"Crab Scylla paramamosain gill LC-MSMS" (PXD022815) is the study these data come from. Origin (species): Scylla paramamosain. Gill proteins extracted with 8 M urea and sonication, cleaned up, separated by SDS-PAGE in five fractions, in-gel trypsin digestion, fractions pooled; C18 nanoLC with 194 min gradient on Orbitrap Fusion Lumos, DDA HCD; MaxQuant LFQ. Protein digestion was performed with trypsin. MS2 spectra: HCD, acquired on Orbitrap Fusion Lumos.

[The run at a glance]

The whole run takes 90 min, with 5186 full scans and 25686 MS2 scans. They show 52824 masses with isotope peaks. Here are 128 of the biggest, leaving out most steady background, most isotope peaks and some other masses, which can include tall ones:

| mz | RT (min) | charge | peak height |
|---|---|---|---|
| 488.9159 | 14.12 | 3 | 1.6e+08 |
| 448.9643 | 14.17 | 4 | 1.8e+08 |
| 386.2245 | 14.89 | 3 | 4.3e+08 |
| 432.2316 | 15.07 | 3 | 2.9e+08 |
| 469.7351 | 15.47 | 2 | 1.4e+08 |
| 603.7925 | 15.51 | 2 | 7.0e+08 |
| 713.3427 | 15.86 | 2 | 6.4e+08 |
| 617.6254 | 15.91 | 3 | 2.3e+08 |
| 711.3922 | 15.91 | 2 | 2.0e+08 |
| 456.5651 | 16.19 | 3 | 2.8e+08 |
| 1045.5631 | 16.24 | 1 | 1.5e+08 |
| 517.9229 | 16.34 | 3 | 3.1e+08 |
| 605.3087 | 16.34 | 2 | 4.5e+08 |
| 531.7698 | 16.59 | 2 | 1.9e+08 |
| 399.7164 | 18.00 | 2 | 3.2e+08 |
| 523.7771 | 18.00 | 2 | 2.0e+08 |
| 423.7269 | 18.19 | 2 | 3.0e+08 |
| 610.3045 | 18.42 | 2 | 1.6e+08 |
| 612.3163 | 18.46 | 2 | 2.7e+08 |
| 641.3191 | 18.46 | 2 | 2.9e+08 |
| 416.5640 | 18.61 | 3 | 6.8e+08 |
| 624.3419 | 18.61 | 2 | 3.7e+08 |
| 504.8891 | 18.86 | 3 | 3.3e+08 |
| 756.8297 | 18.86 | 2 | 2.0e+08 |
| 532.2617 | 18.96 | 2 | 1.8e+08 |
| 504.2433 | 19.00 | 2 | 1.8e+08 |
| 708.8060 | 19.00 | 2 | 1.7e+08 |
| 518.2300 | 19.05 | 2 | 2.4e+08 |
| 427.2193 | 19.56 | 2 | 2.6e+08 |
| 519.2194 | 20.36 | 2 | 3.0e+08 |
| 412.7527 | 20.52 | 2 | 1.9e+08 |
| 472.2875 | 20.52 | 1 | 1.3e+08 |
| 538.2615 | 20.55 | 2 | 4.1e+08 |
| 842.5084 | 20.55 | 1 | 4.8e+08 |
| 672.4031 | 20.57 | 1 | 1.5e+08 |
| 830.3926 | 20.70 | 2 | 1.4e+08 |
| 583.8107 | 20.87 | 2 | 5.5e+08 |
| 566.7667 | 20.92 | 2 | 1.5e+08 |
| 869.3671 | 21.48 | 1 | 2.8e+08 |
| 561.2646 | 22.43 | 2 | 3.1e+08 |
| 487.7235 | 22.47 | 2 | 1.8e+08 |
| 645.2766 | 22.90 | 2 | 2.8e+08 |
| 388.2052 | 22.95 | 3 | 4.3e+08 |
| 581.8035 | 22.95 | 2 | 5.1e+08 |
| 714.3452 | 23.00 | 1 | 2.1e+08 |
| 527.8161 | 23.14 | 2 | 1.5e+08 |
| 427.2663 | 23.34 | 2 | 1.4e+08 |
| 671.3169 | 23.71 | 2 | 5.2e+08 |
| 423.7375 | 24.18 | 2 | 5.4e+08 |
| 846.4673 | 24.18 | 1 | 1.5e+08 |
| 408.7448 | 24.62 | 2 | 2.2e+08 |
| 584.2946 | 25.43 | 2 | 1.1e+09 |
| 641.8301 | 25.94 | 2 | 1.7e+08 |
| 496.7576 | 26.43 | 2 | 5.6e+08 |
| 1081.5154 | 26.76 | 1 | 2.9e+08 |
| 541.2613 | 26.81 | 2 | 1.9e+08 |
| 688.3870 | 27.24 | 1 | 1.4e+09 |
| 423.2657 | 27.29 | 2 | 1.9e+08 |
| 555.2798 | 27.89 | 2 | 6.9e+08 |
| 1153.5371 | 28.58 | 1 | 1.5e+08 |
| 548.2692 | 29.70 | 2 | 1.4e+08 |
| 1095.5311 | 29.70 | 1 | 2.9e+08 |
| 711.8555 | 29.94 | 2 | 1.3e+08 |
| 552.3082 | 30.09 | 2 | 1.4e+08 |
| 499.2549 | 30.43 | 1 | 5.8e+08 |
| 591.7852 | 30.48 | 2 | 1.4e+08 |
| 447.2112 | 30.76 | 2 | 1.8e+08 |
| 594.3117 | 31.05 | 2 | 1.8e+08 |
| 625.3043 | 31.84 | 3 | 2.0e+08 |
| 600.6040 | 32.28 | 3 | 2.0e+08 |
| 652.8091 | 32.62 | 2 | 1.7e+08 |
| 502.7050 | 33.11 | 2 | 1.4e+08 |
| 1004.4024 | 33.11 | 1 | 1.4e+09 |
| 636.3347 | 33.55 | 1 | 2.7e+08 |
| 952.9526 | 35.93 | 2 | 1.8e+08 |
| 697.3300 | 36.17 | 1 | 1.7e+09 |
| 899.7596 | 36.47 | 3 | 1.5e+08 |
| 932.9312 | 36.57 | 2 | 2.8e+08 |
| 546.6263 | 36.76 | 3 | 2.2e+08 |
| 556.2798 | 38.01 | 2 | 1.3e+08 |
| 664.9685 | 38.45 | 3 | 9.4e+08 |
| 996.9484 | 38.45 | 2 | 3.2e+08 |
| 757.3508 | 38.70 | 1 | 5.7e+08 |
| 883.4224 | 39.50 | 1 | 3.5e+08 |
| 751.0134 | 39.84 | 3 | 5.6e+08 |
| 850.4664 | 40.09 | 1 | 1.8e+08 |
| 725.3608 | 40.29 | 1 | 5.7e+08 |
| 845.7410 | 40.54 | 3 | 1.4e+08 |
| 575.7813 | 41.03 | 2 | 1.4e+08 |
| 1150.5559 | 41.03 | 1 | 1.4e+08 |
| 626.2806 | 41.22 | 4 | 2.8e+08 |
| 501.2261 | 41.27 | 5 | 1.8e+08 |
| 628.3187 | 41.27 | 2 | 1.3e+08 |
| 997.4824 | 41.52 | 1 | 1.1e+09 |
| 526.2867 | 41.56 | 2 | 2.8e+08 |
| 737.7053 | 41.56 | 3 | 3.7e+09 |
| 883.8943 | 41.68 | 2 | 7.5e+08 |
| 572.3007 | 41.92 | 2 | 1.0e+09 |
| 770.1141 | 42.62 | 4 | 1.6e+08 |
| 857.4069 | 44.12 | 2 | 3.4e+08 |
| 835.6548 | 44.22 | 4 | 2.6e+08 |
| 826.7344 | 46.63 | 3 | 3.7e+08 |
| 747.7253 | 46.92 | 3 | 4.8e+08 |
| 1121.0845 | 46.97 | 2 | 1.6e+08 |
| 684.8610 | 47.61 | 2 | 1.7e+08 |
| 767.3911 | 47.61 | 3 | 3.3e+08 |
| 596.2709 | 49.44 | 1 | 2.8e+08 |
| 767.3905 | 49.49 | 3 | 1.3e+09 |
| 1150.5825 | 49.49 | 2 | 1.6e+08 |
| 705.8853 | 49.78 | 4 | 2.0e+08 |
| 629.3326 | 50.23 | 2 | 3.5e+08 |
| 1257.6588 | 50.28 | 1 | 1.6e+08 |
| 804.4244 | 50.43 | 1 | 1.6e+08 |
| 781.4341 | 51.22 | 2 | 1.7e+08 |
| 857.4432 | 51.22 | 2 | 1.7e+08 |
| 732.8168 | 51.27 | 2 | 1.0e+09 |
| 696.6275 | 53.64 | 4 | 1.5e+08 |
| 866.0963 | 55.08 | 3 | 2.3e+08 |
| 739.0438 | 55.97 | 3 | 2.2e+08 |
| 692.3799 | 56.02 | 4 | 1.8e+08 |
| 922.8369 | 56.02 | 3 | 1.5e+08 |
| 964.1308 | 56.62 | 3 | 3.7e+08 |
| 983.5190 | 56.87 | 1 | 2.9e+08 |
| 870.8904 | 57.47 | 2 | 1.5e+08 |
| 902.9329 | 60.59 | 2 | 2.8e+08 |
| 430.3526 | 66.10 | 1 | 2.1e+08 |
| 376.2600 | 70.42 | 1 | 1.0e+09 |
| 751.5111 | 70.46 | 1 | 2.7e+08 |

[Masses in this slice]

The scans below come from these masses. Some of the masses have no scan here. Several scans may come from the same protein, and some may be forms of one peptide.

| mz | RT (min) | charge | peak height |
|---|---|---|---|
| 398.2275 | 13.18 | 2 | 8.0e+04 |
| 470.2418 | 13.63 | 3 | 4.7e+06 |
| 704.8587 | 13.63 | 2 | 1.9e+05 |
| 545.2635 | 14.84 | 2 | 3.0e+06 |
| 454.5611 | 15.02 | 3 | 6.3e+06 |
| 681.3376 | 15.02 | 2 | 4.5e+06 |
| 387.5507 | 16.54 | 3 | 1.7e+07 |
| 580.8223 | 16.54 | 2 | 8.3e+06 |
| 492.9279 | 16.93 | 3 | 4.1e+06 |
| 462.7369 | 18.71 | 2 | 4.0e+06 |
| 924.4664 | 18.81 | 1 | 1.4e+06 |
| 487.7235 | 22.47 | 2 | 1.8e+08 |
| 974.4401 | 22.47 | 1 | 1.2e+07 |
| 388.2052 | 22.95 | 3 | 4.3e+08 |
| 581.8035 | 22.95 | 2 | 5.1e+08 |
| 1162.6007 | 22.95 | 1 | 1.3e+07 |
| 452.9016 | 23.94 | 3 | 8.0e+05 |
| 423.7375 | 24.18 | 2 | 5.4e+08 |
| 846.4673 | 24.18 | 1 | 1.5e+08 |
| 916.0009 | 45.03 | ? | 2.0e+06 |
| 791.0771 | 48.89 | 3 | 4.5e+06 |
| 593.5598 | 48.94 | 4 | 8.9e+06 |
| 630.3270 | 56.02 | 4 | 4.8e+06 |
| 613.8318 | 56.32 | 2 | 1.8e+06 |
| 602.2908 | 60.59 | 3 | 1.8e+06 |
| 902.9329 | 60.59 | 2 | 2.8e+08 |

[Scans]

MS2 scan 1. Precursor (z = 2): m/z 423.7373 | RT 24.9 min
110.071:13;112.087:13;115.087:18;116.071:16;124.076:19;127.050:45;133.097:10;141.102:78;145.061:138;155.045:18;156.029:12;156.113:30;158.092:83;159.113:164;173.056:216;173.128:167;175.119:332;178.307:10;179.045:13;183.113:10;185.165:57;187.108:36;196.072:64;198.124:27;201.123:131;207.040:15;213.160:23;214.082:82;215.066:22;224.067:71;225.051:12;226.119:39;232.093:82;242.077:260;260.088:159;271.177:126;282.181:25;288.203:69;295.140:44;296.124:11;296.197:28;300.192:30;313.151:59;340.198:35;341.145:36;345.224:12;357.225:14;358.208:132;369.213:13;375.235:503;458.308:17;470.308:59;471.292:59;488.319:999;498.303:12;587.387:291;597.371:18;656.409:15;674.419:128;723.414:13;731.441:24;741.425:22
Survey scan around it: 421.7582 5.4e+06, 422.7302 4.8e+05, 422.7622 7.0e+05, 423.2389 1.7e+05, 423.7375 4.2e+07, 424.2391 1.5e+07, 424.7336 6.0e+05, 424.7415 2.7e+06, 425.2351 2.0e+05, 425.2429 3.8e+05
Interpreted peaks: 175.119 (y1 +R); 288.203 (y2 +I); 375.235 (y3 +S); 488.319 (y4 +I); 587.387 (y5 +V); 674.419 (y6 +S); 731.441 (y7 +G); 173.056 (b2 +DG); 260.088 (b3 +S); 158.092 (y1-NH3); 271.177 (y2-NH3); 357.225 (y3-H2O); 358.208 (y3-NH3); 470.308 (y4-H2O); 471.292 (y4-NH3); 656.409 (y6-H2O); 155.045 (b2-H2O); 242.077 (b3-H2O); 341.145 (b4-H2O); 145.061 (a2); 232.093 (a3); 159.113 (int. SV-CO); 173.128 (int. IS-CO); 183.113 (int. IS-H2O); 185.165 (int. VI-CO); 187.108 (int. SV); 201.123 (int. IS); 213.160 (int. VI); 282.181 (int. SVI-H2O); 300.192 (int. SVI); 112.087 (imm(R-NH3))
Peptide: DGSVISIR (confidence 99%)
Protein: Hemocyanin subunit 1 (A0A0U1ZVT9)

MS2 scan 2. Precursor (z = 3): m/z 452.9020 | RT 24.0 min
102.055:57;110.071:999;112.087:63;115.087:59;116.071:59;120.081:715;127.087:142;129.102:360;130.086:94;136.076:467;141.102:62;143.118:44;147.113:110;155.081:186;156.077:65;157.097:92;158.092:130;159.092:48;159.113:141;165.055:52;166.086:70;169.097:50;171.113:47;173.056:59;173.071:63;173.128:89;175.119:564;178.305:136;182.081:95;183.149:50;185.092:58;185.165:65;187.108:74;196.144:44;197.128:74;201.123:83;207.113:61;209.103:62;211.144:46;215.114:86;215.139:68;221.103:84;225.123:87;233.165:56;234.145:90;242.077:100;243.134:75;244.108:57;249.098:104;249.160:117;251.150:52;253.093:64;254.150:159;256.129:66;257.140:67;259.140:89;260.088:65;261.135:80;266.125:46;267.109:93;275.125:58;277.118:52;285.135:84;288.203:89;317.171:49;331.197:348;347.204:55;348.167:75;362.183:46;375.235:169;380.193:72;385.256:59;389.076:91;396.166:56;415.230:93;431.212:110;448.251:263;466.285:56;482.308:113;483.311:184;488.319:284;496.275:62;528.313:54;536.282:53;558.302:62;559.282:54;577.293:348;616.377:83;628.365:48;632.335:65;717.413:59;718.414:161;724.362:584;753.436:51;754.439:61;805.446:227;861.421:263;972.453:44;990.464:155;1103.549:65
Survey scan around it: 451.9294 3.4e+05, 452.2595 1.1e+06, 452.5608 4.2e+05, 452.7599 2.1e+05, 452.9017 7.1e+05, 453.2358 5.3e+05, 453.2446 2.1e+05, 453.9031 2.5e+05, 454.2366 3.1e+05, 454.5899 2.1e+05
Interpreted peaks: 175.119 (y1 +R); 347.204 (y3 +AT); 448.251 (y4 +T); 577.293 (y5 +E); 724.362 (y6 +F); 861.421 (y7 +H); 431.212 (y7(2+)); 990.464 (y8 +E); 1103.549 (y9 +L); 155.081 (b2 +PG); 254.150 (b3 +V); 496.275 (b5 +LE); 317.171 (b6(2+) +H); 158.092 (y1-NH3); 259.140 (y2-NH3); 559.282 (y5-H2O); 972.453 (y8-H2O); 127.087 (a2); 129.102 (int. GV-CO); 157.097 (int. GV); 215.139 (int. LE-CO); 225.123 (int. LE-H2O); 243.134 (int. LE); 249.098 (int. EH-H2O); 257.140 (int. HF-CO); 267.109 (int. EH); 277.118 (int. FE); 285.135 (int. HF); 362.183 (int. LEH-H2O); 380.193 (int. LEH); 102.055 (imm(E)); 110.071 (imm(H)); 112.087 (imm(R-NH3)); 120.081 (imm(F))
Peptide: PGVLEHFETATR (confidence 99%)
Protein: Hemocyanin subunit 1 (A0A0U1ZVT9)

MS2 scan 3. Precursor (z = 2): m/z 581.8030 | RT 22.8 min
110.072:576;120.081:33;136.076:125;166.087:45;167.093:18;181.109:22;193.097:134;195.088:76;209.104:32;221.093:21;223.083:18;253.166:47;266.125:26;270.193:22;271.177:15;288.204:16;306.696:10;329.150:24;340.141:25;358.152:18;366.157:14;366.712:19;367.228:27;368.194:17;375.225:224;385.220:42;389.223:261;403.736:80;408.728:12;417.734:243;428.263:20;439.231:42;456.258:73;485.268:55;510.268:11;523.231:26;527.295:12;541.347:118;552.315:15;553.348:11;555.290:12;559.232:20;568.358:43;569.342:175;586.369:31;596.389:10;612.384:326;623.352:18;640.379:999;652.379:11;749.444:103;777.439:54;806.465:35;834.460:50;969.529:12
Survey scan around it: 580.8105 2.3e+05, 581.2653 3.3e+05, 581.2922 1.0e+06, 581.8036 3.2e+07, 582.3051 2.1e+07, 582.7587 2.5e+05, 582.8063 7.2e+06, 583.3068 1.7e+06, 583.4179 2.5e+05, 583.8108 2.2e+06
Interpreted peaks: 166.087 (y1 +F); 329.150 (y2 +Y); 523.231 (y4 +HG); 270.193 (b2 +IR); 385.220 (b3 +D); 456.258 (b4 +A); 569.342 (b5 +I); 640.379 (b6 +A); 777.439 (b7 +H); 389.223 (b7(2+)); 834.460 (b8 +G); 417.734 (b8(2+)); 253.166 (b2-NH3); 368.194 (b3-NH3); 439.231 (b4-NH3); 552.315 (b5-NH3); 623.352 (b6-NH3); 408.728 (b8-H2O(2+)); 428.263 (a4); 541.347 (a5); 612.384 (a6); 749.444 (a7); 806.465 (a8); 167.093 (int. HG-CO); 181.109 (int. AH-CO); 193.097 (int. GY-CO); 195.088 (int. HG); 209.104 (int. AH); 221.093 (int. GY); 266.125 (int. AHG); 358.152 (int. HGY); 110.072 (imm(H)); 120.081 (imm(F)); 136.076 (imm(Y))
Peptide: IRDAIAHGYF (confidence 99%)
Protein: Hemocyanin subunit 1 (A0A0U1ZVT9)

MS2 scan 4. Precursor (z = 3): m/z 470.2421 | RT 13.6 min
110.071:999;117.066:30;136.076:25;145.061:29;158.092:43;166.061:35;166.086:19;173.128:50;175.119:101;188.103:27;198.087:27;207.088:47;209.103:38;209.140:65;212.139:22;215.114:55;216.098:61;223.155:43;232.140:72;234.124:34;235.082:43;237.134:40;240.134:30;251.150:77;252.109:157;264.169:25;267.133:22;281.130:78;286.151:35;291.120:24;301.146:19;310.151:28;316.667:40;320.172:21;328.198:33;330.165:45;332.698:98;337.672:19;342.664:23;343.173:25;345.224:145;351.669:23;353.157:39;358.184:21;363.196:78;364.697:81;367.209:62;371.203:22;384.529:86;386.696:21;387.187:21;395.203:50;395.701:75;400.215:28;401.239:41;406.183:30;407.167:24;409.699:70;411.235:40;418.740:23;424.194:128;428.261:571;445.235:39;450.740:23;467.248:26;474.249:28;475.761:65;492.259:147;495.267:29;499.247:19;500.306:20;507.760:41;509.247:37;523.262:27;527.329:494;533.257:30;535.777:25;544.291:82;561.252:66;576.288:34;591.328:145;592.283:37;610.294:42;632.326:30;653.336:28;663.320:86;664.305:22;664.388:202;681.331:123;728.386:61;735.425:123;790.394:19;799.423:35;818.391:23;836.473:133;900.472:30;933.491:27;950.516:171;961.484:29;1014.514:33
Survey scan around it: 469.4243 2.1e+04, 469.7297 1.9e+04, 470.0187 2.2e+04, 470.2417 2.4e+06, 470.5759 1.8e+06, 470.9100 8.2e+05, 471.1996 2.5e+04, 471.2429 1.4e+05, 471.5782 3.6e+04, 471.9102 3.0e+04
Interpreted peaks: 175.119 (y1 +R); 232.140 (y2 +G); 345.224 (y3 +L); 492.259 (y4 +M[Oxidation]); 591.328 (y5 +V); 728.386 (y6 +H); 364.697 (y6(2+)); 799.423 (y7 +A); 400.215 (y7(2+)); 900.472 (y8 +T); 450.740 (y8(2+)); 1014.514 (y9 +N); 507.760 (y9(2+)); 576.288 (y10(2+) +H); 384.529 (y10(3+)); 145.061 (b2 +GS); 395.203 (b4 +LH); 509.247 (b5 +N); 610.294 (b6 +T); 681.331 (b7 +A); 818.391 (b8 +H); 409.699 (b8(2+)); 158.092 (y1-NH3); 215.114 (y2-NH3); 328.198 (y3-NH3); 428.261 (y4-CH4SO); 474.249 (y4-H2O); 527.329 (y5-CH4SO); 664.388 (y6-CH4SO); 332.698 (y6-CH4SO(2+)); 735.425 (y7-CH4SO); 836.473 (y8-CH4SO); 418.740 (y8-CH4SO(2+)); 950.516 (y9-CH4SO); 475.761 (y9-CH4SO(2+)); 499.247 (y9-NH3(2+)); 544.291 (y10-CH4SO(2+)); 240.134 (b3-H2O); 592.283 (b6-H2O); 663.320 (b7-H2O); 664.305 (b7-NH3); 117.066 (a2); 367.209 (a4); 653.336 (a7); 790.394 (a8); 310.151 (int. TAH); 353.157 (int. HNT); 424.194 (int. HNTA); 110.071 (imm(H))
Peptide: GSLHNTAHVM[Oxidation]LGR (confidence 99%)
Protein: Hemocyanin subunit 1 (A0A0U1ZVT9)

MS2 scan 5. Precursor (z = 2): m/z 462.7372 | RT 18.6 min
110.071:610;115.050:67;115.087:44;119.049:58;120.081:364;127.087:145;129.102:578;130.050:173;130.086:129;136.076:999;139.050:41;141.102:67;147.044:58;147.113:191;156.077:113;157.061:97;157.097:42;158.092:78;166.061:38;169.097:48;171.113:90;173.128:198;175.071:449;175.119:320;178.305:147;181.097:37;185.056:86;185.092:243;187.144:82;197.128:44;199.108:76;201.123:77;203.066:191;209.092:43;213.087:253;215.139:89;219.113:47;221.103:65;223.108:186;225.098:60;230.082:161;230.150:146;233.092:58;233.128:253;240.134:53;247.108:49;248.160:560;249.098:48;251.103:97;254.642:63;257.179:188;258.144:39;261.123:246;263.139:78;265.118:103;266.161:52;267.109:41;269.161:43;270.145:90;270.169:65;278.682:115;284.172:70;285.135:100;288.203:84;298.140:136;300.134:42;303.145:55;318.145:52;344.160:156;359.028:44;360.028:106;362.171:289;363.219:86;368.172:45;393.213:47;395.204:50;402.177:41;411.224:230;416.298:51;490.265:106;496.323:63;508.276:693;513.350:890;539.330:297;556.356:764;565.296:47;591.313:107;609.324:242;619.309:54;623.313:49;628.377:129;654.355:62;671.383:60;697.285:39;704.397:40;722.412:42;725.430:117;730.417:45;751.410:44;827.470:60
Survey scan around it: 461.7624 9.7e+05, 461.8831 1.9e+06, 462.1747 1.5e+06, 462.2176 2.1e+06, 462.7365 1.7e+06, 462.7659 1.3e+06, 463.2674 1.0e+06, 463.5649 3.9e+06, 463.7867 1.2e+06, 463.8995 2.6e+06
Interpreted peaks: 147.113 (y1 +K); 248.160 (y2 +T); 411.224 (y3 +Y); 508.276 (y4 +P); 254.642 (y4(2+)); 609.324 (y5 +T); 722.412 (y6 +L); 203.066 (b2 +DS); 129.102 (y1-H2O); 130.086 (y1-NH3); 230.150 (y2-H2O); 393.213 (y3-H2O); 490.265 (y4-H2O); 591.313 (y5-H2O); 704.397 (y6-H2O); 185.056 (b2-H2O); 298.140 (b3-H2O); 175.071 (a2); 344.160 (int. TPY-H2O); 362.171 (int. TPY); 136.076 (imm(Y))
Peptide: DSLTPYTK (confidence 99%)
Protein: Hemocyanin subunit 1 (A0A0U1ZVT9)

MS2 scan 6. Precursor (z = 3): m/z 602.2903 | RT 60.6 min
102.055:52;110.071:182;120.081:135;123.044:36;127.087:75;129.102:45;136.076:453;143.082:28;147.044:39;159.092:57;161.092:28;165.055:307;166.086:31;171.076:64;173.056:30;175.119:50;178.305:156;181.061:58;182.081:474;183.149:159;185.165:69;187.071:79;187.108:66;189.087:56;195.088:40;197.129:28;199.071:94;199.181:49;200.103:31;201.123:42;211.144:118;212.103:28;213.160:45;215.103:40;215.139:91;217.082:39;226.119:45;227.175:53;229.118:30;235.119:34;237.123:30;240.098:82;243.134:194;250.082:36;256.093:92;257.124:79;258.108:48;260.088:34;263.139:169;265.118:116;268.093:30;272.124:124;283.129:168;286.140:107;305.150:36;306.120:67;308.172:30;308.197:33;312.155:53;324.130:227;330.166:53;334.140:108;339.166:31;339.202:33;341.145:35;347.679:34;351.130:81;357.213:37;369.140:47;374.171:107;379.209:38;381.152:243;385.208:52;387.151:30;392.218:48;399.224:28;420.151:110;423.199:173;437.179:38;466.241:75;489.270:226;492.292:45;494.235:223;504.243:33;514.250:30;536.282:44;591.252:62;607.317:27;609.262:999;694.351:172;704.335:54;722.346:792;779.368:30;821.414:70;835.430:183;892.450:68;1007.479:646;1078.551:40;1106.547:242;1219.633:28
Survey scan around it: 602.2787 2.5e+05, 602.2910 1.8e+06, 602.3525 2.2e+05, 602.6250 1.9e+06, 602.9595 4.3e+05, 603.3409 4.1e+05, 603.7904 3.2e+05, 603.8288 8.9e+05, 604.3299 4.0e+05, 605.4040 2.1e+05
Interpreted peaks: 182.081 (y1 +Y); 283.129 (y2 +T); 187.071 (b2 +DA); 324.130 (b3 +H); 381.152 (b4 +G); 494.235 (b5 +I); 609.262 (b6 +D); 722.346 (b7 +I); 835.430 (b8 +L); 892.450 (b9 +G); 1007.479 (b10 +D); 504.243 (b10(2+)); 1106.547 (b11 +V); 1219.633 (b12 +I); 265.118 (y2-H2O); 306.120 (b3-H2O); 591.252 (b6-H2O); 704.335 (b7-H2O); 466.241 (a5); 694.351 (a7); 1078.551 (a11); 161.092 (int. ST-CO); 171.076 (int. ST-H2O); 173.056 (int. GD); 185.165 (int. VI-CO); 187.108 (int. DV-CO); 189.087 (int. ST); 195.088 (int. HG); 199.071 (int. ES-H2O); 199.181 (int. IL-CO); 201.123 (int. ID-CO); 213.160 (int. VI); 215.103 (int. DV); 215.139 (int. IE-CO); 217.082 (int. ES); 227.175 (int. IL); 229.118 (int. ID); 243.134 (int. IE); 272.124 (int. GDV); 286.140 (int. GID); 308.172 (int. HGI); 312.155 (int. IES-H2O); 330.166 (int. IES); 379.209 (int. AHGI); 385.208 (int. LGDV); 399.224 (int. GIDI); 423.199 (int. HGID); 102.055 (imm(E)); 110.071 (imm(H)); 136.076 (imm(Y))
Peptide: DAHGIDILGDVIESSTY (confidence 99%)
Protein: Hemocyanin subunit 1 (A0A0U1ZVT9)

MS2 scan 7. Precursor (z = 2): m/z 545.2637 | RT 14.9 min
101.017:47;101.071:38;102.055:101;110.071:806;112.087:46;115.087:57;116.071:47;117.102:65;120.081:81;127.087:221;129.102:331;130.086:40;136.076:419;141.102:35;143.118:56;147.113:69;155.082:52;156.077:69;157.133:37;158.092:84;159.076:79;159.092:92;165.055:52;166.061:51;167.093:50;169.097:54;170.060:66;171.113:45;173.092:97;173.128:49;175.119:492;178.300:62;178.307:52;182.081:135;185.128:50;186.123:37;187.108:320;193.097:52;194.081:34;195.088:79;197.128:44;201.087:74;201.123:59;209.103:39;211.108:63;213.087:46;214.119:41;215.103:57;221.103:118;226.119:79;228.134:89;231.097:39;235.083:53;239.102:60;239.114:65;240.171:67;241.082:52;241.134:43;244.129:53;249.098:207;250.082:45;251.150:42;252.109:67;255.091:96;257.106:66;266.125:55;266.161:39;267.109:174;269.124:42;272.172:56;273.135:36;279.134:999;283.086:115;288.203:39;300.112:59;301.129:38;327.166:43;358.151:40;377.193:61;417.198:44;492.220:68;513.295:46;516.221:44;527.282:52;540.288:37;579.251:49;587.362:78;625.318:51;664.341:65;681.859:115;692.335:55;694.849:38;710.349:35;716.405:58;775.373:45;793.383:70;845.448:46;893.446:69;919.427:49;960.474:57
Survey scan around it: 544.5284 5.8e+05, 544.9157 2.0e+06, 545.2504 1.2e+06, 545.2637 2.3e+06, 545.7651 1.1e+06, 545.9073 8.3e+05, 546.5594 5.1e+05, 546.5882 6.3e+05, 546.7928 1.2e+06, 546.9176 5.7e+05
Interpreted peaks: 182.081 (y1 +Y); 279.134 (y2 +P); 960.474 (y8); 267.109 (b2 +EH); 710.349 (b6); 249.098 (b2-H2O); 377.193 (b3-H2O); 492.220 (b4-H2O); 579.251 (b5-H2O); 692.335 (b6-H2O); 793.383 (b7-H2O); 102.055 (a1); 239.114 (a2); 417.198 (int. DSLT); 110.071 (imm(H)); 136.076 (imm(Y))
Peptide: EHKDSLTPY (confidence 99%)
Protein: Hemocyanin subunit 1 (A0A0U1ZVT9)

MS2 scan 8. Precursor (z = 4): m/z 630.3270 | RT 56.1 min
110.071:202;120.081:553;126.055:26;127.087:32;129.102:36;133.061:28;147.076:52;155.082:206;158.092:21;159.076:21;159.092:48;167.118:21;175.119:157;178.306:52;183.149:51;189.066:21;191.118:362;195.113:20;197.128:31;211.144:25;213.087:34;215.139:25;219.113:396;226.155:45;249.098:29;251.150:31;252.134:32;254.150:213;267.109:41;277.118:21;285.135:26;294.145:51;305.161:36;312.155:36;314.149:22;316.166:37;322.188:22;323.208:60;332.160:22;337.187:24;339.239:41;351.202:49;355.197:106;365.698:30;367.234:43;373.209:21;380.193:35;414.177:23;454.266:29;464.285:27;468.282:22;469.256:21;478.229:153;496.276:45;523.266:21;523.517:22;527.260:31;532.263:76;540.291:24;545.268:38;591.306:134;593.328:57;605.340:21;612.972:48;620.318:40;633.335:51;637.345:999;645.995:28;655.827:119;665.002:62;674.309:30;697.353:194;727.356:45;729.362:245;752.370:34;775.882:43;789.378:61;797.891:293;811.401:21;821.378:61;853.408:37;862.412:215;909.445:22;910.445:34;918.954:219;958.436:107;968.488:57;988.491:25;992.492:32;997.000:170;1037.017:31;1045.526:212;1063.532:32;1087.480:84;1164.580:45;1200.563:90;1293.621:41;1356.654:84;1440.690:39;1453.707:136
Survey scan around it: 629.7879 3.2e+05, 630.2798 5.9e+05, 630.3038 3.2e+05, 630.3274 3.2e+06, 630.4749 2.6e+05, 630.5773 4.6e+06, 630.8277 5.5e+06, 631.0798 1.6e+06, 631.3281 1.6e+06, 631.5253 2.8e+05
Interpreted peaks: 175.119 (y1 +R); 322.188 (y2 +F); 469.256 (y3 +F); 540.291 (y4 +A); 637.345 (y5 +P); 752.370 (y6 +D); 591.306 (y10(2+)); 655.827 (y11(2+) +E); 729.362 (y12(2+) +F); 797.891 (y13(2+) +H); 532.263 (y13(3+)); 862.412 (y14(2+) +E); 918.954 (y15(2+) +L); 612.972 (y15(3+)); 968.488 (y16(2+) +V); 645.995 (y16(3+)); 997.000 (y17(2+) +G); 665.002 (y17(3+)); 1045.526 (y18(2+) +P); 697.353 (y18(3+)); 219.113 (b2 +FA); 158.092 (y1-NH3); 305.161 (y2-NH3); 523.266 (y4-NH3); 620.318 (y5-NH3); 992.492 (y8-NH3); 1063.532 (y9-NH3); 1164.580 (y10-NH3); 1293.621 (y11-NH3); 1440.690 (y12-NH3); 789.378 (y13-NH3(2+)); 853.408 (y14-H2O(2+)); 910.445 (y15-NH3(2+)); 988.491 (y17-NH3(2+)); 1037.017 (y18-NH3(2+)); 191.118 (a2); 127.087 (int. PG-CO); 155.082 (int. PG); 167.118 (int. PP-CO); 183.149 (int. LP-CO); 195.113 (int. PP); 211.144 (int. LP); 213.087 (int. DP); 249.098 (int. EH-H2O); 252.134 (int. PPG); 254.150 (int. PGV); 267.109 (int. EH); 277.118 (int. FE); 285.135 (int. HF); 316.166 (int. PAF); 351.202 (int. PPGV); 367.234 (int. PGVL); 380.193 (int. LEH); 414.177 (int. EHF); 464.285 (int. PPGVL); 496.276 (int. PGVLE); 527.260 (int. LEHF); 593.328 (int. PPGVLE); 633.335 (int. PGVLEH); 110.071 (imm(H)); 120.081 (imm(F))
Peptide: FALPPGVLEHFETATRDPAFFR (confidence 99%)
Protein: Hemocyanin subunit 1 (A0A0U1ZVT9)

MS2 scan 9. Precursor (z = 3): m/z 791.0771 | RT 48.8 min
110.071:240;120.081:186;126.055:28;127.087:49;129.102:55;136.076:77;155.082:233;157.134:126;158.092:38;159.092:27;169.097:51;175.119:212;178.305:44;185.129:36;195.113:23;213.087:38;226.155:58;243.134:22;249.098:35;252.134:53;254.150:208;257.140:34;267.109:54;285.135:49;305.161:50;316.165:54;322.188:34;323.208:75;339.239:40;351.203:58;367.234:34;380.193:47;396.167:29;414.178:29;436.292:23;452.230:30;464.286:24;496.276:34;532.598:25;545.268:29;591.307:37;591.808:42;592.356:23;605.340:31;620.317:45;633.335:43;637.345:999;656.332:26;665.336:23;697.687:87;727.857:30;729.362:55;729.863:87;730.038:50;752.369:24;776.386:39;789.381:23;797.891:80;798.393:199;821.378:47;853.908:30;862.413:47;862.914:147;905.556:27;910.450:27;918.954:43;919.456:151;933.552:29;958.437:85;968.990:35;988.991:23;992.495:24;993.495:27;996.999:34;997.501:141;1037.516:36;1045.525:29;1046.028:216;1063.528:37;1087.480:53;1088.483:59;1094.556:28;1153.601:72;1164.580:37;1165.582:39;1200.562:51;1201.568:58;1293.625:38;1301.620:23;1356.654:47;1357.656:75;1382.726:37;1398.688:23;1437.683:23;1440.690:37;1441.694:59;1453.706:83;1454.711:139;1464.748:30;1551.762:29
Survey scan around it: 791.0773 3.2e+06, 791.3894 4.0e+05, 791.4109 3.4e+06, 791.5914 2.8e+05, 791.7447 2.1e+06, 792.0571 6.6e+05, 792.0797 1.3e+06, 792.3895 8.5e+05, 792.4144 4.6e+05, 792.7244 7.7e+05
Relative to scan 8, this peptide measures about 147.07 Da lighter. The peaks in common include scan 8's y6, y10(2+), y12(2+), y13(2+), y14(2+), y15(2+), y17(2+) and y18(2+).
Interpreted peaks: 175.119 (y1 +R); 322.188 (y2 +F); 637.345 (y5 +PAF); 752.369 (y6 +D); 591.307 (y10(2+)); 729.362 (y12(2+) +FE); 797.891 (y13(2+) +H); 862.413 (y14(2+) +E); 918.954 (y15(2+) +L); 996.999 (y17(2+) +GV); 1045.525 (y18(2+) +P); 185.129 (b2 +AL); 158.092 (y1-NH3); 305.161 (y2-NH3); 452.230 (y3-NH3); 620.317 (y5-NH3); 992.495 (y8-NH3); 1063.528 (y9-NH3); 1164.580 (y10-NH3); 1293.625 (y11-NH3); 1440.690 (y12-NH3); 789.381 (y13-NH3(2+)); 910.450 (y15-NH3(2+)); 157.134 (a2); 252.134 (int. PPG); 254.150 (int. PGV); 316.165 (int. PAF); 351.203 (int. PPGV); 367.234 (int. PGVL); 380.193 (int. LEH); 396.167 (int. EHF-H2O); 414.178 (int. EHF); 464.286 (int. PPGVL); 496.276 (int. PGVLE); 633.335 (int. PGVLEH); 110.071 (imm(H)); 120.081 (imm(F)); 591.808 (y10(2+) iso1); 729.863 (y12(2+) iso1); 993.495 (y8-NH3 iso1); 1165.582 (y10-NH3 iso1); 1441.694 (y12-NH3 iso1)
Peptide: ALPPGVLEHFETATRDPAFFR (confidence 99%)
Protein: Hemocyanin subunit 1 (A0A0U1ZVT9)

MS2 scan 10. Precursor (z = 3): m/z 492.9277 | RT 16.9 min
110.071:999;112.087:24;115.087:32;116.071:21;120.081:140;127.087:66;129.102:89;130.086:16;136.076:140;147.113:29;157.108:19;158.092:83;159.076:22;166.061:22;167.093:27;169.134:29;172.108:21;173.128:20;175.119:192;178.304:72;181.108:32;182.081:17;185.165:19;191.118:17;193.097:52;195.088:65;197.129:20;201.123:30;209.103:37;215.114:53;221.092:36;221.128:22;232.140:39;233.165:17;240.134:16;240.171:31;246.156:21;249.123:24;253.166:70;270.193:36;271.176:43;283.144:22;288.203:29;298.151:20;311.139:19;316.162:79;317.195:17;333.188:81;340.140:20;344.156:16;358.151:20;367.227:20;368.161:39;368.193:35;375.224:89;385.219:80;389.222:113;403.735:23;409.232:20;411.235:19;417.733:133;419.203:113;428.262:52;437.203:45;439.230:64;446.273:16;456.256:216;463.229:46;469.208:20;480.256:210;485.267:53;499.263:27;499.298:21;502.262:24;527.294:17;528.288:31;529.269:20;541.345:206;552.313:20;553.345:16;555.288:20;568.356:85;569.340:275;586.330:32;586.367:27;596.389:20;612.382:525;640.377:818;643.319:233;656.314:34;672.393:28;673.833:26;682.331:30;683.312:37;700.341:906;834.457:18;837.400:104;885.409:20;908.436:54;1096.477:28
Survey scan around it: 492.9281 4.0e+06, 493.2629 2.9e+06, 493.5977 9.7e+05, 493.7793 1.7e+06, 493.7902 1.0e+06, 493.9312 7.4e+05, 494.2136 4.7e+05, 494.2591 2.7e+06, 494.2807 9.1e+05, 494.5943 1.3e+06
Relative to scan 3, this peptide measures about 314.17 Da heavier. The peaks in common include that scan's b2, b3, b4, b5, b6, b7(2+), b8 and b8(2+). Moved by the same mass: scan 3's y1 to 480.256 (y4 here), y2 to 643.319 (y5 here), y4 to 837.400 (y7 here).
Interpreted peaks: 175.119 (y1 +R); 232.140 (y2 +G); 333.188 (y3 +T); 480.256 (y4 +F); 643.319 (y5 +Y); 700.341 (y6 +G); 837.400 (y7 +H); 419.203 (y7(2+)); 908.436 (y8 +A); 270.193 (b2 +IR); 385.219 (b3 +D); 456.256 (b4 +A); 569.340 (b5 +I); 640.377 (b6 +A); 389.222 (b7(2+) +H); 834.457 (b8 +G); 417.733 (b8(2+)); 499.263 (b9(2+) +Y); 157.108 (y1-H2O); 158.092 (y1-NH3); 215.114 (y2-NH3); 316.162 (y3-NH3); 463.229 (y4-NH3); 682.331 (y6-H2O); 683.312 (y6-NH3); 502.262 (y9-H2O(2+)); 673.833 (y12-NH3(2+)); 253.166 (b2-NH3); 127.087 (b2-NH3(2+)); 368.193 (b3-NH3); 439.230 (b4-NH3); 552.313 (b5-NH3); 428.262 (a4); 541.345 (a5); 612.382 (a6); 159.076 (int. TG); 167.093 (int. HG-CO); 181.108 (int. AH-CO); 193.097 (int. GY-CO); 195.088 (int. HG); 209.103 (int. AH); 221.092 (int. GY); 221.128 (int. FT-CO); 249.123 (int. FT); 283.144 (int. YF-CO); 311.139 (int. YF); 358.151 (int. HGY); 368.161 (int. GYF); 469.208 (int. GYFT); 110.071 (imm(H)); 112.087 (imm(R-NH3)); 120.081 (imm(F)); 136.076 (imm(Y))
Peptide: IRDAIAHGYFTGR (confidence 99%)
Protein: Hemocyanin subunit 1 (A0A0U1ZVT9)

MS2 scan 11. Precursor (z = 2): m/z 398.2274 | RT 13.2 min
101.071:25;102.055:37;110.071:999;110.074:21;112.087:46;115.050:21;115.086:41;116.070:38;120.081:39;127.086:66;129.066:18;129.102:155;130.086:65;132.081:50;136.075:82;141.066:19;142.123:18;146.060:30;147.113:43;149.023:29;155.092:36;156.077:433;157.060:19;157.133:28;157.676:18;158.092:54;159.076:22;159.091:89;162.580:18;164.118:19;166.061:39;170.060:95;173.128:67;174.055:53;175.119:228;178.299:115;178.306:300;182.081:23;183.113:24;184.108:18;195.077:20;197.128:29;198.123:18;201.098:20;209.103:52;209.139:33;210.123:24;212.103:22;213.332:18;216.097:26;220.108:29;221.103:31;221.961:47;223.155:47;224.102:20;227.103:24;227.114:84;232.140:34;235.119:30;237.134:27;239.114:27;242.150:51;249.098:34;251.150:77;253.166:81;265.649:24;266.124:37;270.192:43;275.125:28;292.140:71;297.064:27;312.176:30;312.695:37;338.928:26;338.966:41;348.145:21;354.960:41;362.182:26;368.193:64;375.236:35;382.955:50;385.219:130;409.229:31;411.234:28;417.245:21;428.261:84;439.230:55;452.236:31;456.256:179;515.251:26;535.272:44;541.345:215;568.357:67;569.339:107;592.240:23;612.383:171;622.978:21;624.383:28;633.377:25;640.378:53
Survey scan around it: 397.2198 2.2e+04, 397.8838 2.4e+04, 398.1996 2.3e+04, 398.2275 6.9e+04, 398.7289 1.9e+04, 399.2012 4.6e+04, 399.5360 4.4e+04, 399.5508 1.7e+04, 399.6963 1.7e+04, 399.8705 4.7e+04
Against scan 3, this peptide measures about 367.15 Da lighter. Shared peaks include scan 3's b2, b3, b4, b5 and b6. Moved by the same mass: that scan's y4 to 156.077 (y1 here).
Interpreted peaks: 156.077 (y1 +H); 227.114 (y2 +A); 411.234 (y4 +AI); 270.192 (b2 +IR); 385.219 (b3 +D); 456.256 (b4 +A); 569.339 (b5 +I); 640.378 (b6 +A); 209.103 (y2-H2O); 253.166 (b2-NH3); 368.193 (b3-NH3); 439.230 (b4-NH3); 312.176 (b6-NH3(2+)); 428.261 (a4); 541.345 (a5); 612.383 (a6); 110.071 (imm(H)); 112.087 (imm(R-NH3))
Peptide: IRDAIAH (confidence 90%)
Protein: Hemocyanin subunit 1 (A0A0U1ZVT9)

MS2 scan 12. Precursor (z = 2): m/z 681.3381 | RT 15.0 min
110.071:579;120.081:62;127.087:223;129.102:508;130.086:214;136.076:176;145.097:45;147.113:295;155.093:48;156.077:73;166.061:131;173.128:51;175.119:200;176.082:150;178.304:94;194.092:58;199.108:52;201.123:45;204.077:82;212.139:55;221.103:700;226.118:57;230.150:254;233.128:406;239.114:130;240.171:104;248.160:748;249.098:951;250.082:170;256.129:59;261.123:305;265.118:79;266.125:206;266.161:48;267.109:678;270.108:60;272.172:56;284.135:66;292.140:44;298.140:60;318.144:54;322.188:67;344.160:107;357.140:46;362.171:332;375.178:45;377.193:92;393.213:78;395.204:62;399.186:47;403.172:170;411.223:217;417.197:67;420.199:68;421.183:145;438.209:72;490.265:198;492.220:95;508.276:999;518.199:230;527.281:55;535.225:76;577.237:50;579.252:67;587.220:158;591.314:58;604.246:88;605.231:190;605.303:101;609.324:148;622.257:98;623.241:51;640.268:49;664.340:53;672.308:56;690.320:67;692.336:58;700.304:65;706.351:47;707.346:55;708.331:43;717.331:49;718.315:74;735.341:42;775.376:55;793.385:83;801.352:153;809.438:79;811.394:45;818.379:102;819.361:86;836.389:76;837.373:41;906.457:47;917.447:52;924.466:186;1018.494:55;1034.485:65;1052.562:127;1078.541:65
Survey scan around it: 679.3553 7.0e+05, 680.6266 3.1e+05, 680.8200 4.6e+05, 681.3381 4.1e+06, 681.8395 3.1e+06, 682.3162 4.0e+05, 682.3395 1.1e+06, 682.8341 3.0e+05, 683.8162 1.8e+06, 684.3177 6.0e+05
Against scan 5, the neutral mass is about 437.20 Da heavier. Recurring here: scan 5's y1, y2, y3, y4 and y5. Moved by the same mass: scan 5's b2 to 640.268 (b5 here).
Interpreted peaks: 147.113 (y1 +K); 248.160 (y2 +T); 411.223 (y3 +Y); 508.276 (y4 +P); 609.324 (y5 +T); 809.438 (y7 +SL); 924.466 (y8 +D); 267.109 (b2 +EH); 438.209 (b3 +K[Carbamyl]); 640.268 (b5 +DS); 129.102 (y1-H2O); 130.086 (y1-NH3); 230.150 (y2-H2O); 393.213 (y3-H2O); 490.265 (y4-H2O); 591.314 (y5-H2O); 906.457 (y8-H2O); 1078.541 (y9-NH3); 249.098 (b2-H2O); 420.199 (b3-H2O); 421.183 (b3-NH3); 535.225 (b4-H2O); 622.257 (b5-H2O); 623.241 (b5-NH3); 735.341 (b6-H2O); 836.389 (b7-H2O); 837.373 (b7-NH3); 239.114 (a2); 173.128 (int. SL-CO); 199.108 (int. TP); 201.123 (int. SL); 233.128 (int. PY-CO); 261.123 (int. PY); 265.118 (int. YT); 344.160 (int. TPY-H2O); 362.171 (int. TPY); 417.197 (int. DSLT); 110.071 (imm(H)); 136.076 (imm(Y))
Peptide: EHK[Carbamyl]DSLTPYTK (confidence 90%)
Protein: Hemocyanin subunit 1 (A0A0U1ZVT9)

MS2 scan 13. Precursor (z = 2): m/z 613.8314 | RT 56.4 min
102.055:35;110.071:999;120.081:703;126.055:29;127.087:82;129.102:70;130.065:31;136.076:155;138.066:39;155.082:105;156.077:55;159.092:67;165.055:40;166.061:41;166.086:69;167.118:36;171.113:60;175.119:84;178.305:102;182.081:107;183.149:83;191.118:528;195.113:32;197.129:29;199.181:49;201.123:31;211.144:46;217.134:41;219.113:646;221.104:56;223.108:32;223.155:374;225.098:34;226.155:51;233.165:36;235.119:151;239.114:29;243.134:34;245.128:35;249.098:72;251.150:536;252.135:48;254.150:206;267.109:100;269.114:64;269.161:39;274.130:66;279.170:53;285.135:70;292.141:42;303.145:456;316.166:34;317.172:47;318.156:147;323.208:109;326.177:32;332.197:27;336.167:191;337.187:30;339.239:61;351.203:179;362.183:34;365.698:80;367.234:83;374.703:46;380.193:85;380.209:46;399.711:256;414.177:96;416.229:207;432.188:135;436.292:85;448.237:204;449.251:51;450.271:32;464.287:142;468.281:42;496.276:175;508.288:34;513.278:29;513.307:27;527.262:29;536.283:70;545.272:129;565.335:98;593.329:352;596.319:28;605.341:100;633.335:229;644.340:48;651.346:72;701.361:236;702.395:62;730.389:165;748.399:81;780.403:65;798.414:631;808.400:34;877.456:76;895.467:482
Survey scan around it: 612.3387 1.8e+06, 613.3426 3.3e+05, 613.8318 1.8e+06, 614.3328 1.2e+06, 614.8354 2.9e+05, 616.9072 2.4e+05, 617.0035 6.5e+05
Interpreted peaks: 166.086 (y1 +F); 303.145 (y2 +H); 432.188 (y3 +E); 545.272 (y4 +L); 644.340 (y5 +V); 701.361 (y6 +G); 798.414 (y7 +P); 399.711 (y7(2+)); 895.467 (y8 +P); 448.237 (y8(2+)); 219.113 (b2 +FA); 332.197 (b3 +L); 285.135 (y2-H2O); 414.177 (y3-H2O); 527.262 (y4-H2O); 780.403 (y7-H2O); 877.456 (y8-H2O); 508.288 (b5-H2O); 191.118 (a2); 127.087 (int. PG-CO); 155.082 (int. PG); 167.118 (int. PP-CO); 183.149 (int. LP-CO); 195.113 (int. PP); 211.144 (int. LP); 239.114 (int. EH-CO); 243.134 (int. LE); 249.098 (int. EH-H2O); 252.135 (int. PPG); 254.150 (int. PGV); 267.109 (int. EH); 351.203 (int. PPGV); 362.183 (int. LEH-H2O); 367.234 (int. PGVL); 380.193 (int. LEH); 464.287 (int. PPGVL); 496.276 (int. PGVLE); 593.329 (int. PPGVLE); 633.335 (int. PGVLEH); 102.055 (imm(E)); 110.071 (imm(H)); 120.081 (imm(F))
Peptide: FALPPGVLEHF (confidence 99%)
Protein: Hemocyanin subunit 1 (A0A0U1ZVT9)

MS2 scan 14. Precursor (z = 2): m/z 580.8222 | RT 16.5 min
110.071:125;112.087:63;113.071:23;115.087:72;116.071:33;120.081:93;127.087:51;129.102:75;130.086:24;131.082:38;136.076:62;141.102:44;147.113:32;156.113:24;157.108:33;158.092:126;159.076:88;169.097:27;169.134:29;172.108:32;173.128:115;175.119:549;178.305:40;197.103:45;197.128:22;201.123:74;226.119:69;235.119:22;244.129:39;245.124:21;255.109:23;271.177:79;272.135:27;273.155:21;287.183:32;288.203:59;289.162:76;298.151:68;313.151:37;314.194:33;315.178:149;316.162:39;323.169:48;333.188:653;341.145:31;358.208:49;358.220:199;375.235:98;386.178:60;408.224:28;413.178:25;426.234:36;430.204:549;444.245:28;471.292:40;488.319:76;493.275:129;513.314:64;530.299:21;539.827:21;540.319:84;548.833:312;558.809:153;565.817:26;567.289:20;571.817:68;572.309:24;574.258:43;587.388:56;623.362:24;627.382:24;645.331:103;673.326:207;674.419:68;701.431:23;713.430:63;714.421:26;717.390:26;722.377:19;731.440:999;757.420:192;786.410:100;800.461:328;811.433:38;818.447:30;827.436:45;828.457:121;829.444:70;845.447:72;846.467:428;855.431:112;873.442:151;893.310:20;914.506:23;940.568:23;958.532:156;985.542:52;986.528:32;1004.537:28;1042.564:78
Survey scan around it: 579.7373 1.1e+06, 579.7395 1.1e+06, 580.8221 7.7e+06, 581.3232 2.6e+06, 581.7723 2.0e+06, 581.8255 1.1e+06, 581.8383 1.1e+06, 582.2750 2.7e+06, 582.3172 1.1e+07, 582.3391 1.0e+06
Relative to scan 1, the neutral mass is about 314.17 Da heavier. Shared peaks include scan 1's y1, y2, y3, y4, y5, y6 and y7. Shifted by that mass: scan 1's b3 to 574.258 (b6 here).
Interpreted peaks: 175.119 (y1 +R); 288.203 (y2 +I); 375.235 (y3 +S); 488.319 (y4 +I); 587.388 (y5 +V); 674.419 (y6 +S); 731.440 (y7 +G); 846.467 (y8 +D); 530.299 (y10(2+) +GR); 159.076 (b2 +TG); 315.178 (b3 +R); 430.204 (b4 +D); 574.258 (b6 +GS); 673.326 (b7 +V); 786.410 (b8 +I); 873.442 (b9 +S); 986.528 (b10 +I); 157.108 (y1-H2O); 158.092 (y1-NH3); 271.177 (y2-NH3); 358.208 (y3-NH3); 471.292 (y4-NH3); 713.430 (y7-H2O); 714.421 (y7-NH3); 828.457 (y8-H2O); 829.444 (y8-NH3); 985.542 (y9-NH3); 493.275 (y9-NH3(2+)); 1042.564 (y10-NH3); 298.151 (b3-NH3); 413.178 (b4-NH3); 855.431 (b9-H2O); 131.082 (a2); 287.183 (a3); 645.331 (a7); 845.447 (a9); 958.532 (a10); 571.817 (prec-H2O(2+)); 572.309 (prec-NH3(2+)); 173.128 (int. IS-CO); 201.123 (int. IS); 226.119 (int. GSV-H2O); 244.129 (int. GSV); 272.135 (int. RD); 386.178 (int. GRDG); 112.087 (imm(R-NH3))
Peptide: TGRDGSVISIR (confidence 99%)
Protein: Hemocyanin subunit 1 (A0A0U1ZVT9)

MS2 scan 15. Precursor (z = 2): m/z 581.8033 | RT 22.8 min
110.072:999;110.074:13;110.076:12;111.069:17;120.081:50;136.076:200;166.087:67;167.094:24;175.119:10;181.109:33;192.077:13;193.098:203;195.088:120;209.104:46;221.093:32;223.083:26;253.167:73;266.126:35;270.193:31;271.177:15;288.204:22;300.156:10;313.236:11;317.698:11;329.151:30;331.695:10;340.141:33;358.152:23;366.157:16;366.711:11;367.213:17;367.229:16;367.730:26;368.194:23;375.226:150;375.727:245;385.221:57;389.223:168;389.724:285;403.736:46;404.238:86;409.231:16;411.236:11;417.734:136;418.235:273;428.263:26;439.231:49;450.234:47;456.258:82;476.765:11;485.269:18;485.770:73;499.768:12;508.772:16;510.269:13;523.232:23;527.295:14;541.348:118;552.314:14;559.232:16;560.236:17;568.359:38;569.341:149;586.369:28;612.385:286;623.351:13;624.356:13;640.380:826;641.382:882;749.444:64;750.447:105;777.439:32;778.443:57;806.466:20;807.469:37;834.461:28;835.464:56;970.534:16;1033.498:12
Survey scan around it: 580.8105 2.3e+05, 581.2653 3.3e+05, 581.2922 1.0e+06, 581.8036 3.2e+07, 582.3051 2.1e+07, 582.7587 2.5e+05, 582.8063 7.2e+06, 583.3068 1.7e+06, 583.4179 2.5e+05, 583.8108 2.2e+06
Same precursor as scan 3 and at about the same time. Shared peaks include scan 3's b6, b7, b7(2+), b8, b8(2+), y1, y2 and y4.
Interpreted peaks: 166.087 (y1 +F); 329.151 (y2 +Y); 523.232 (y4 +HG); 270.193 (b2 +IR); 385.221 (b3 +D); 456.258 (b4 +A); 569.341 (b5 +I); 640.380 (b6 +A); 777.439 (b7 +H); 389.223 (b7(2+)); 834.461 (b8 +G); 417.734 (b8(2+)); 253.167 (b2-NH3); 367.213 (b3-H2O); 368.194 (b3-NH3); 439.231 (b4-NH3); 552.314 (b5-NH3); 623.351 (b6-NH3); 428.263 (a4); 541.348 (a5); 612.385 (a6); 749.444 (a7); 806.466 (a8); 167.094 (int. HG-CO); 181.109 (int. AH-CO); 193.098 (int. GY-CO); 195.088 (int. HG); 209.104 (int. AH); 221.093 (int. GY); 266.126 (int. AHG); 300.156 (int. DAI); 358.152 (int. HGY); 110.072 (imm(H)); 120.081 (imm(F)); 136.076 (imm(Y))
Peptide: IRDAIAHGYF (confidence 99%)
Protein: Hemocyanin subunit 1 (A0A0U1ZVT9)

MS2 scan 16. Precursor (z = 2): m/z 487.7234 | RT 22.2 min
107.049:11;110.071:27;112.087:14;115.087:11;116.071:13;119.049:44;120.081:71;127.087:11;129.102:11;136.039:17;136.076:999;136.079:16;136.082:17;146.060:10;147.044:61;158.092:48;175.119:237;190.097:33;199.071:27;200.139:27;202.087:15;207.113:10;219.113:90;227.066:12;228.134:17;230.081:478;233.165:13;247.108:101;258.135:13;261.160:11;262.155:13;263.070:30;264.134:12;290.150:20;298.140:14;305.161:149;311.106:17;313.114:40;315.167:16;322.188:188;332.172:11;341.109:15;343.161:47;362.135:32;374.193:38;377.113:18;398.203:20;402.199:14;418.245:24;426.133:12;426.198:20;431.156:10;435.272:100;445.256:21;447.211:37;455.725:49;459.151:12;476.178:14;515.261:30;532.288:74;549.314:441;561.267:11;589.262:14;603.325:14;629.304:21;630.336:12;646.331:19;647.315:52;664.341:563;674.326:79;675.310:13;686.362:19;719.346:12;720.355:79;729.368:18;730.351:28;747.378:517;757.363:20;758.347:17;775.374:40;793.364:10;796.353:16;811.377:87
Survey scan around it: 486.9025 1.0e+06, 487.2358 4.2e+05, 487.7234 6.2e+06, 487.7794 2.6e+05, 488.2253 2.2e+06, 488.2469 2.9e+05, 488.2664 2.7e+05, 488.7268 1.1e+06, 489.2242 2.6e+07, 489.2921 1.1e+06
Interpreted peaks: 175.119 (y1 +R); 322.188 (y2 +F); 435.272 (y3 +I); 549.314 (y4 +N); 664.341 (y5 +D); 811.377 (y6 +M[Oxidation]); 311.106 (b2 +YM[Oxidation]); 426.133 (b3 +D); 158.092 (y1-NH3); 305.161 (y2-NH3); 418.245 (y3-NH3); 532.288 (y4-NH3); 646.331 (y5-H2O); 647.315 (y5-NH3); 747.378 (y6-CH4SO); 793.364 (y6-H2O); 247.108 (b2-CH4SO); 362.135 (b3-CH4SO); 476.178 (b4-CH4SO); 589.262 (b5-CH4SO); 455.725 (prec-CH4SO(2+)); 200.139 (int. NI-CO); 228.134 (int. NI); 233.165 (int. IF-CO); 261.160 (int. IF); 263.070 (int. M[Oxidation]D); 343.161 (int. DNI); 377.113 (int. M[Oxidation]DN); 112.087 (imm(R-NH3)); 120.081 (imm(F)); 136.076 (imm(Y))
Peptide: YM[Oxidation]DNIFR (confidence 99%)
Protein: Hemocyanin subunit 1 (A0A0U1ZVT9)

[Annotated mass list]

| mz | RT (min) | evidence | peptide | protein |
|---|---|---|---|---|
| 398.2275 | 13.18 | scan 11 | IRDAIAH | Hemocyanin subunit 1 (A0A0U1ZVT9) |
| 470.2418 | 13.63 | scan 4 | GSLHNTAHVM[Oxidation]LGR | Hemocyanin subunit 1 (A0A0U1ZVT9) |
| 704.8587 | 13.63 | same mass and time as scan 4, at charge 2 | GSLHNTAHVM[Oxidation]LGR | Hemocyanin subunit 1 (A0A0U1ZVT9) |
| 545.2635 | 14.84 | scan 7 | EHKDSLTPY | Hemocyanin subunit 1 (A0A0U1ZVT9) |
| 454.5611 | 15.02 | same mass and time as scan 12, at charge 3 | EHK[Carbamyl]DSLTPYTK | Hemocyanin subunit 1 (A0A0U1ZVT9) |
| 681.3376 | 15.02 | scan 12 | EHK[Carbamyl]DSLTPYTK | Hemocyanin subunit 1 (A0A0U1ZVT9) |
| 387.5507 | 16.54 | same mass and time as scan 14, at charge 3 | TGRDGSVISIR | Hemocyanin subunit 1 (A0A0U1ZVT9) |
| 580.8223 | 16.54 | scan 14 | TGRDGSVISIR | Hemocyanin subunit 1 (A0A0U1ZVT9) |
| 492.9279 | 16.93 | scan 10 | IRDAIAHGYFTGR | Hemocyanin subunit 1 (A0A0U1ZVT9) |
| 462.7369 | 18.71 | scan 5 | DSLTPYTK | Hemocyanin subunit 1 (A0A0U1ZVT9) |
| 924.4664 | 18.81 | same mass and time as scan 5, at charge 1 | DSLTPYTK | Hemocyanin subunit 1 (A0A0U1ZVT9) |
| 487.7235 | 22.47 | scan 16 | YM[Oxidation]DNIFR | Hemocyanin subunit 1 (A0A0U1ZVT9) |
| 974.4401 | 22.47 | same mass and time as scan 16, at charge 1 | YM[Oxidation]DNIFR | Hemocyanin subunit 1 (A0A0U1ZVT9) |
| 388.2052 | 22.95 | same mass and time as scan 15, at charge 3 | IRDAIAHGYF | Hemocyanin subunit 1 (A0A0U1ZVT9) |
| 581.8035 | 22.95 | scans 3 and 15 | IRDAIAHGYF | Hemocyanin subunit 1 (A0A0U1ZVT9) |
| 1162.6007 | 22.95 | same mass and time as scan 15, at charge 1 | IRDAIAHGYF | Hemocyanin subunit 1 (A0A0U1ZVT9) |
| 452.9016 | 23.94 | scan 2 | PGVLEHFETATR | Hemocyanin subunit 1 (A0A0U1ZVT9) |
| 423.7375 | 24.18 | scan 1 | DGSVISIR | Hemocyanin subunit 1 (A0A0U1ZVT9) |
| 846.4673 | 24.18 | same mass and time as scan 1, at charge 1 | DGSVISIR | Hemocyanin subunit 1 (A0A0U1ZVT9) |
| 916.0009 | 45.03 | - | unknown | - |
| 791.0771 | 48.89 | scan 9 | ALPPGVLEHFETATRDPAFFR | Hemocyanin subunit 1 (A0A0U1ZVT9) |
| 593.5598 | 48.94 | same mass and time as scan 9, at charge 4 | ALPPGVLEHFETATRDPAFFR | Hemocyanin subunit 1 (A0A0U1ZVT9) |
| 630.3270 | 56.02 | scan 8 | FALPPGVLEHFETATRDPAFFR | Hemocyanin subunit 1 (A0A0U1ZVT9) |
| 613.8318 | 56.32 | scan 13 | FALPPGVLEHF | Hemocyanin subunit 1 (A0A0U1ZVT9) |
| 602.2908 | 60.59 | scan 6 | DAHGIDILGDVIESSTY | Hemocyanin subunit 1 (A0A0U1ZVT9) |
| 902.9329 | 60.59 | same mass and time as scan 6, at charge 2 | DAHGIDILGDVIESSTY | Hemocyanin subunit 1 (A0A0U1ZVT9) |

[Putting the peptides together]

- Scans 1, 2, 3, 4, 5, 6, 7, 8, 9, 10, 11, 12, 13, 14, 15 and 16: 15 peptides of Hemocyanin subunit 1 (A0A0U1ZVT9). These scans cover residues 319-356, 364-376, 384-405 and 409-426 of its 676 residues.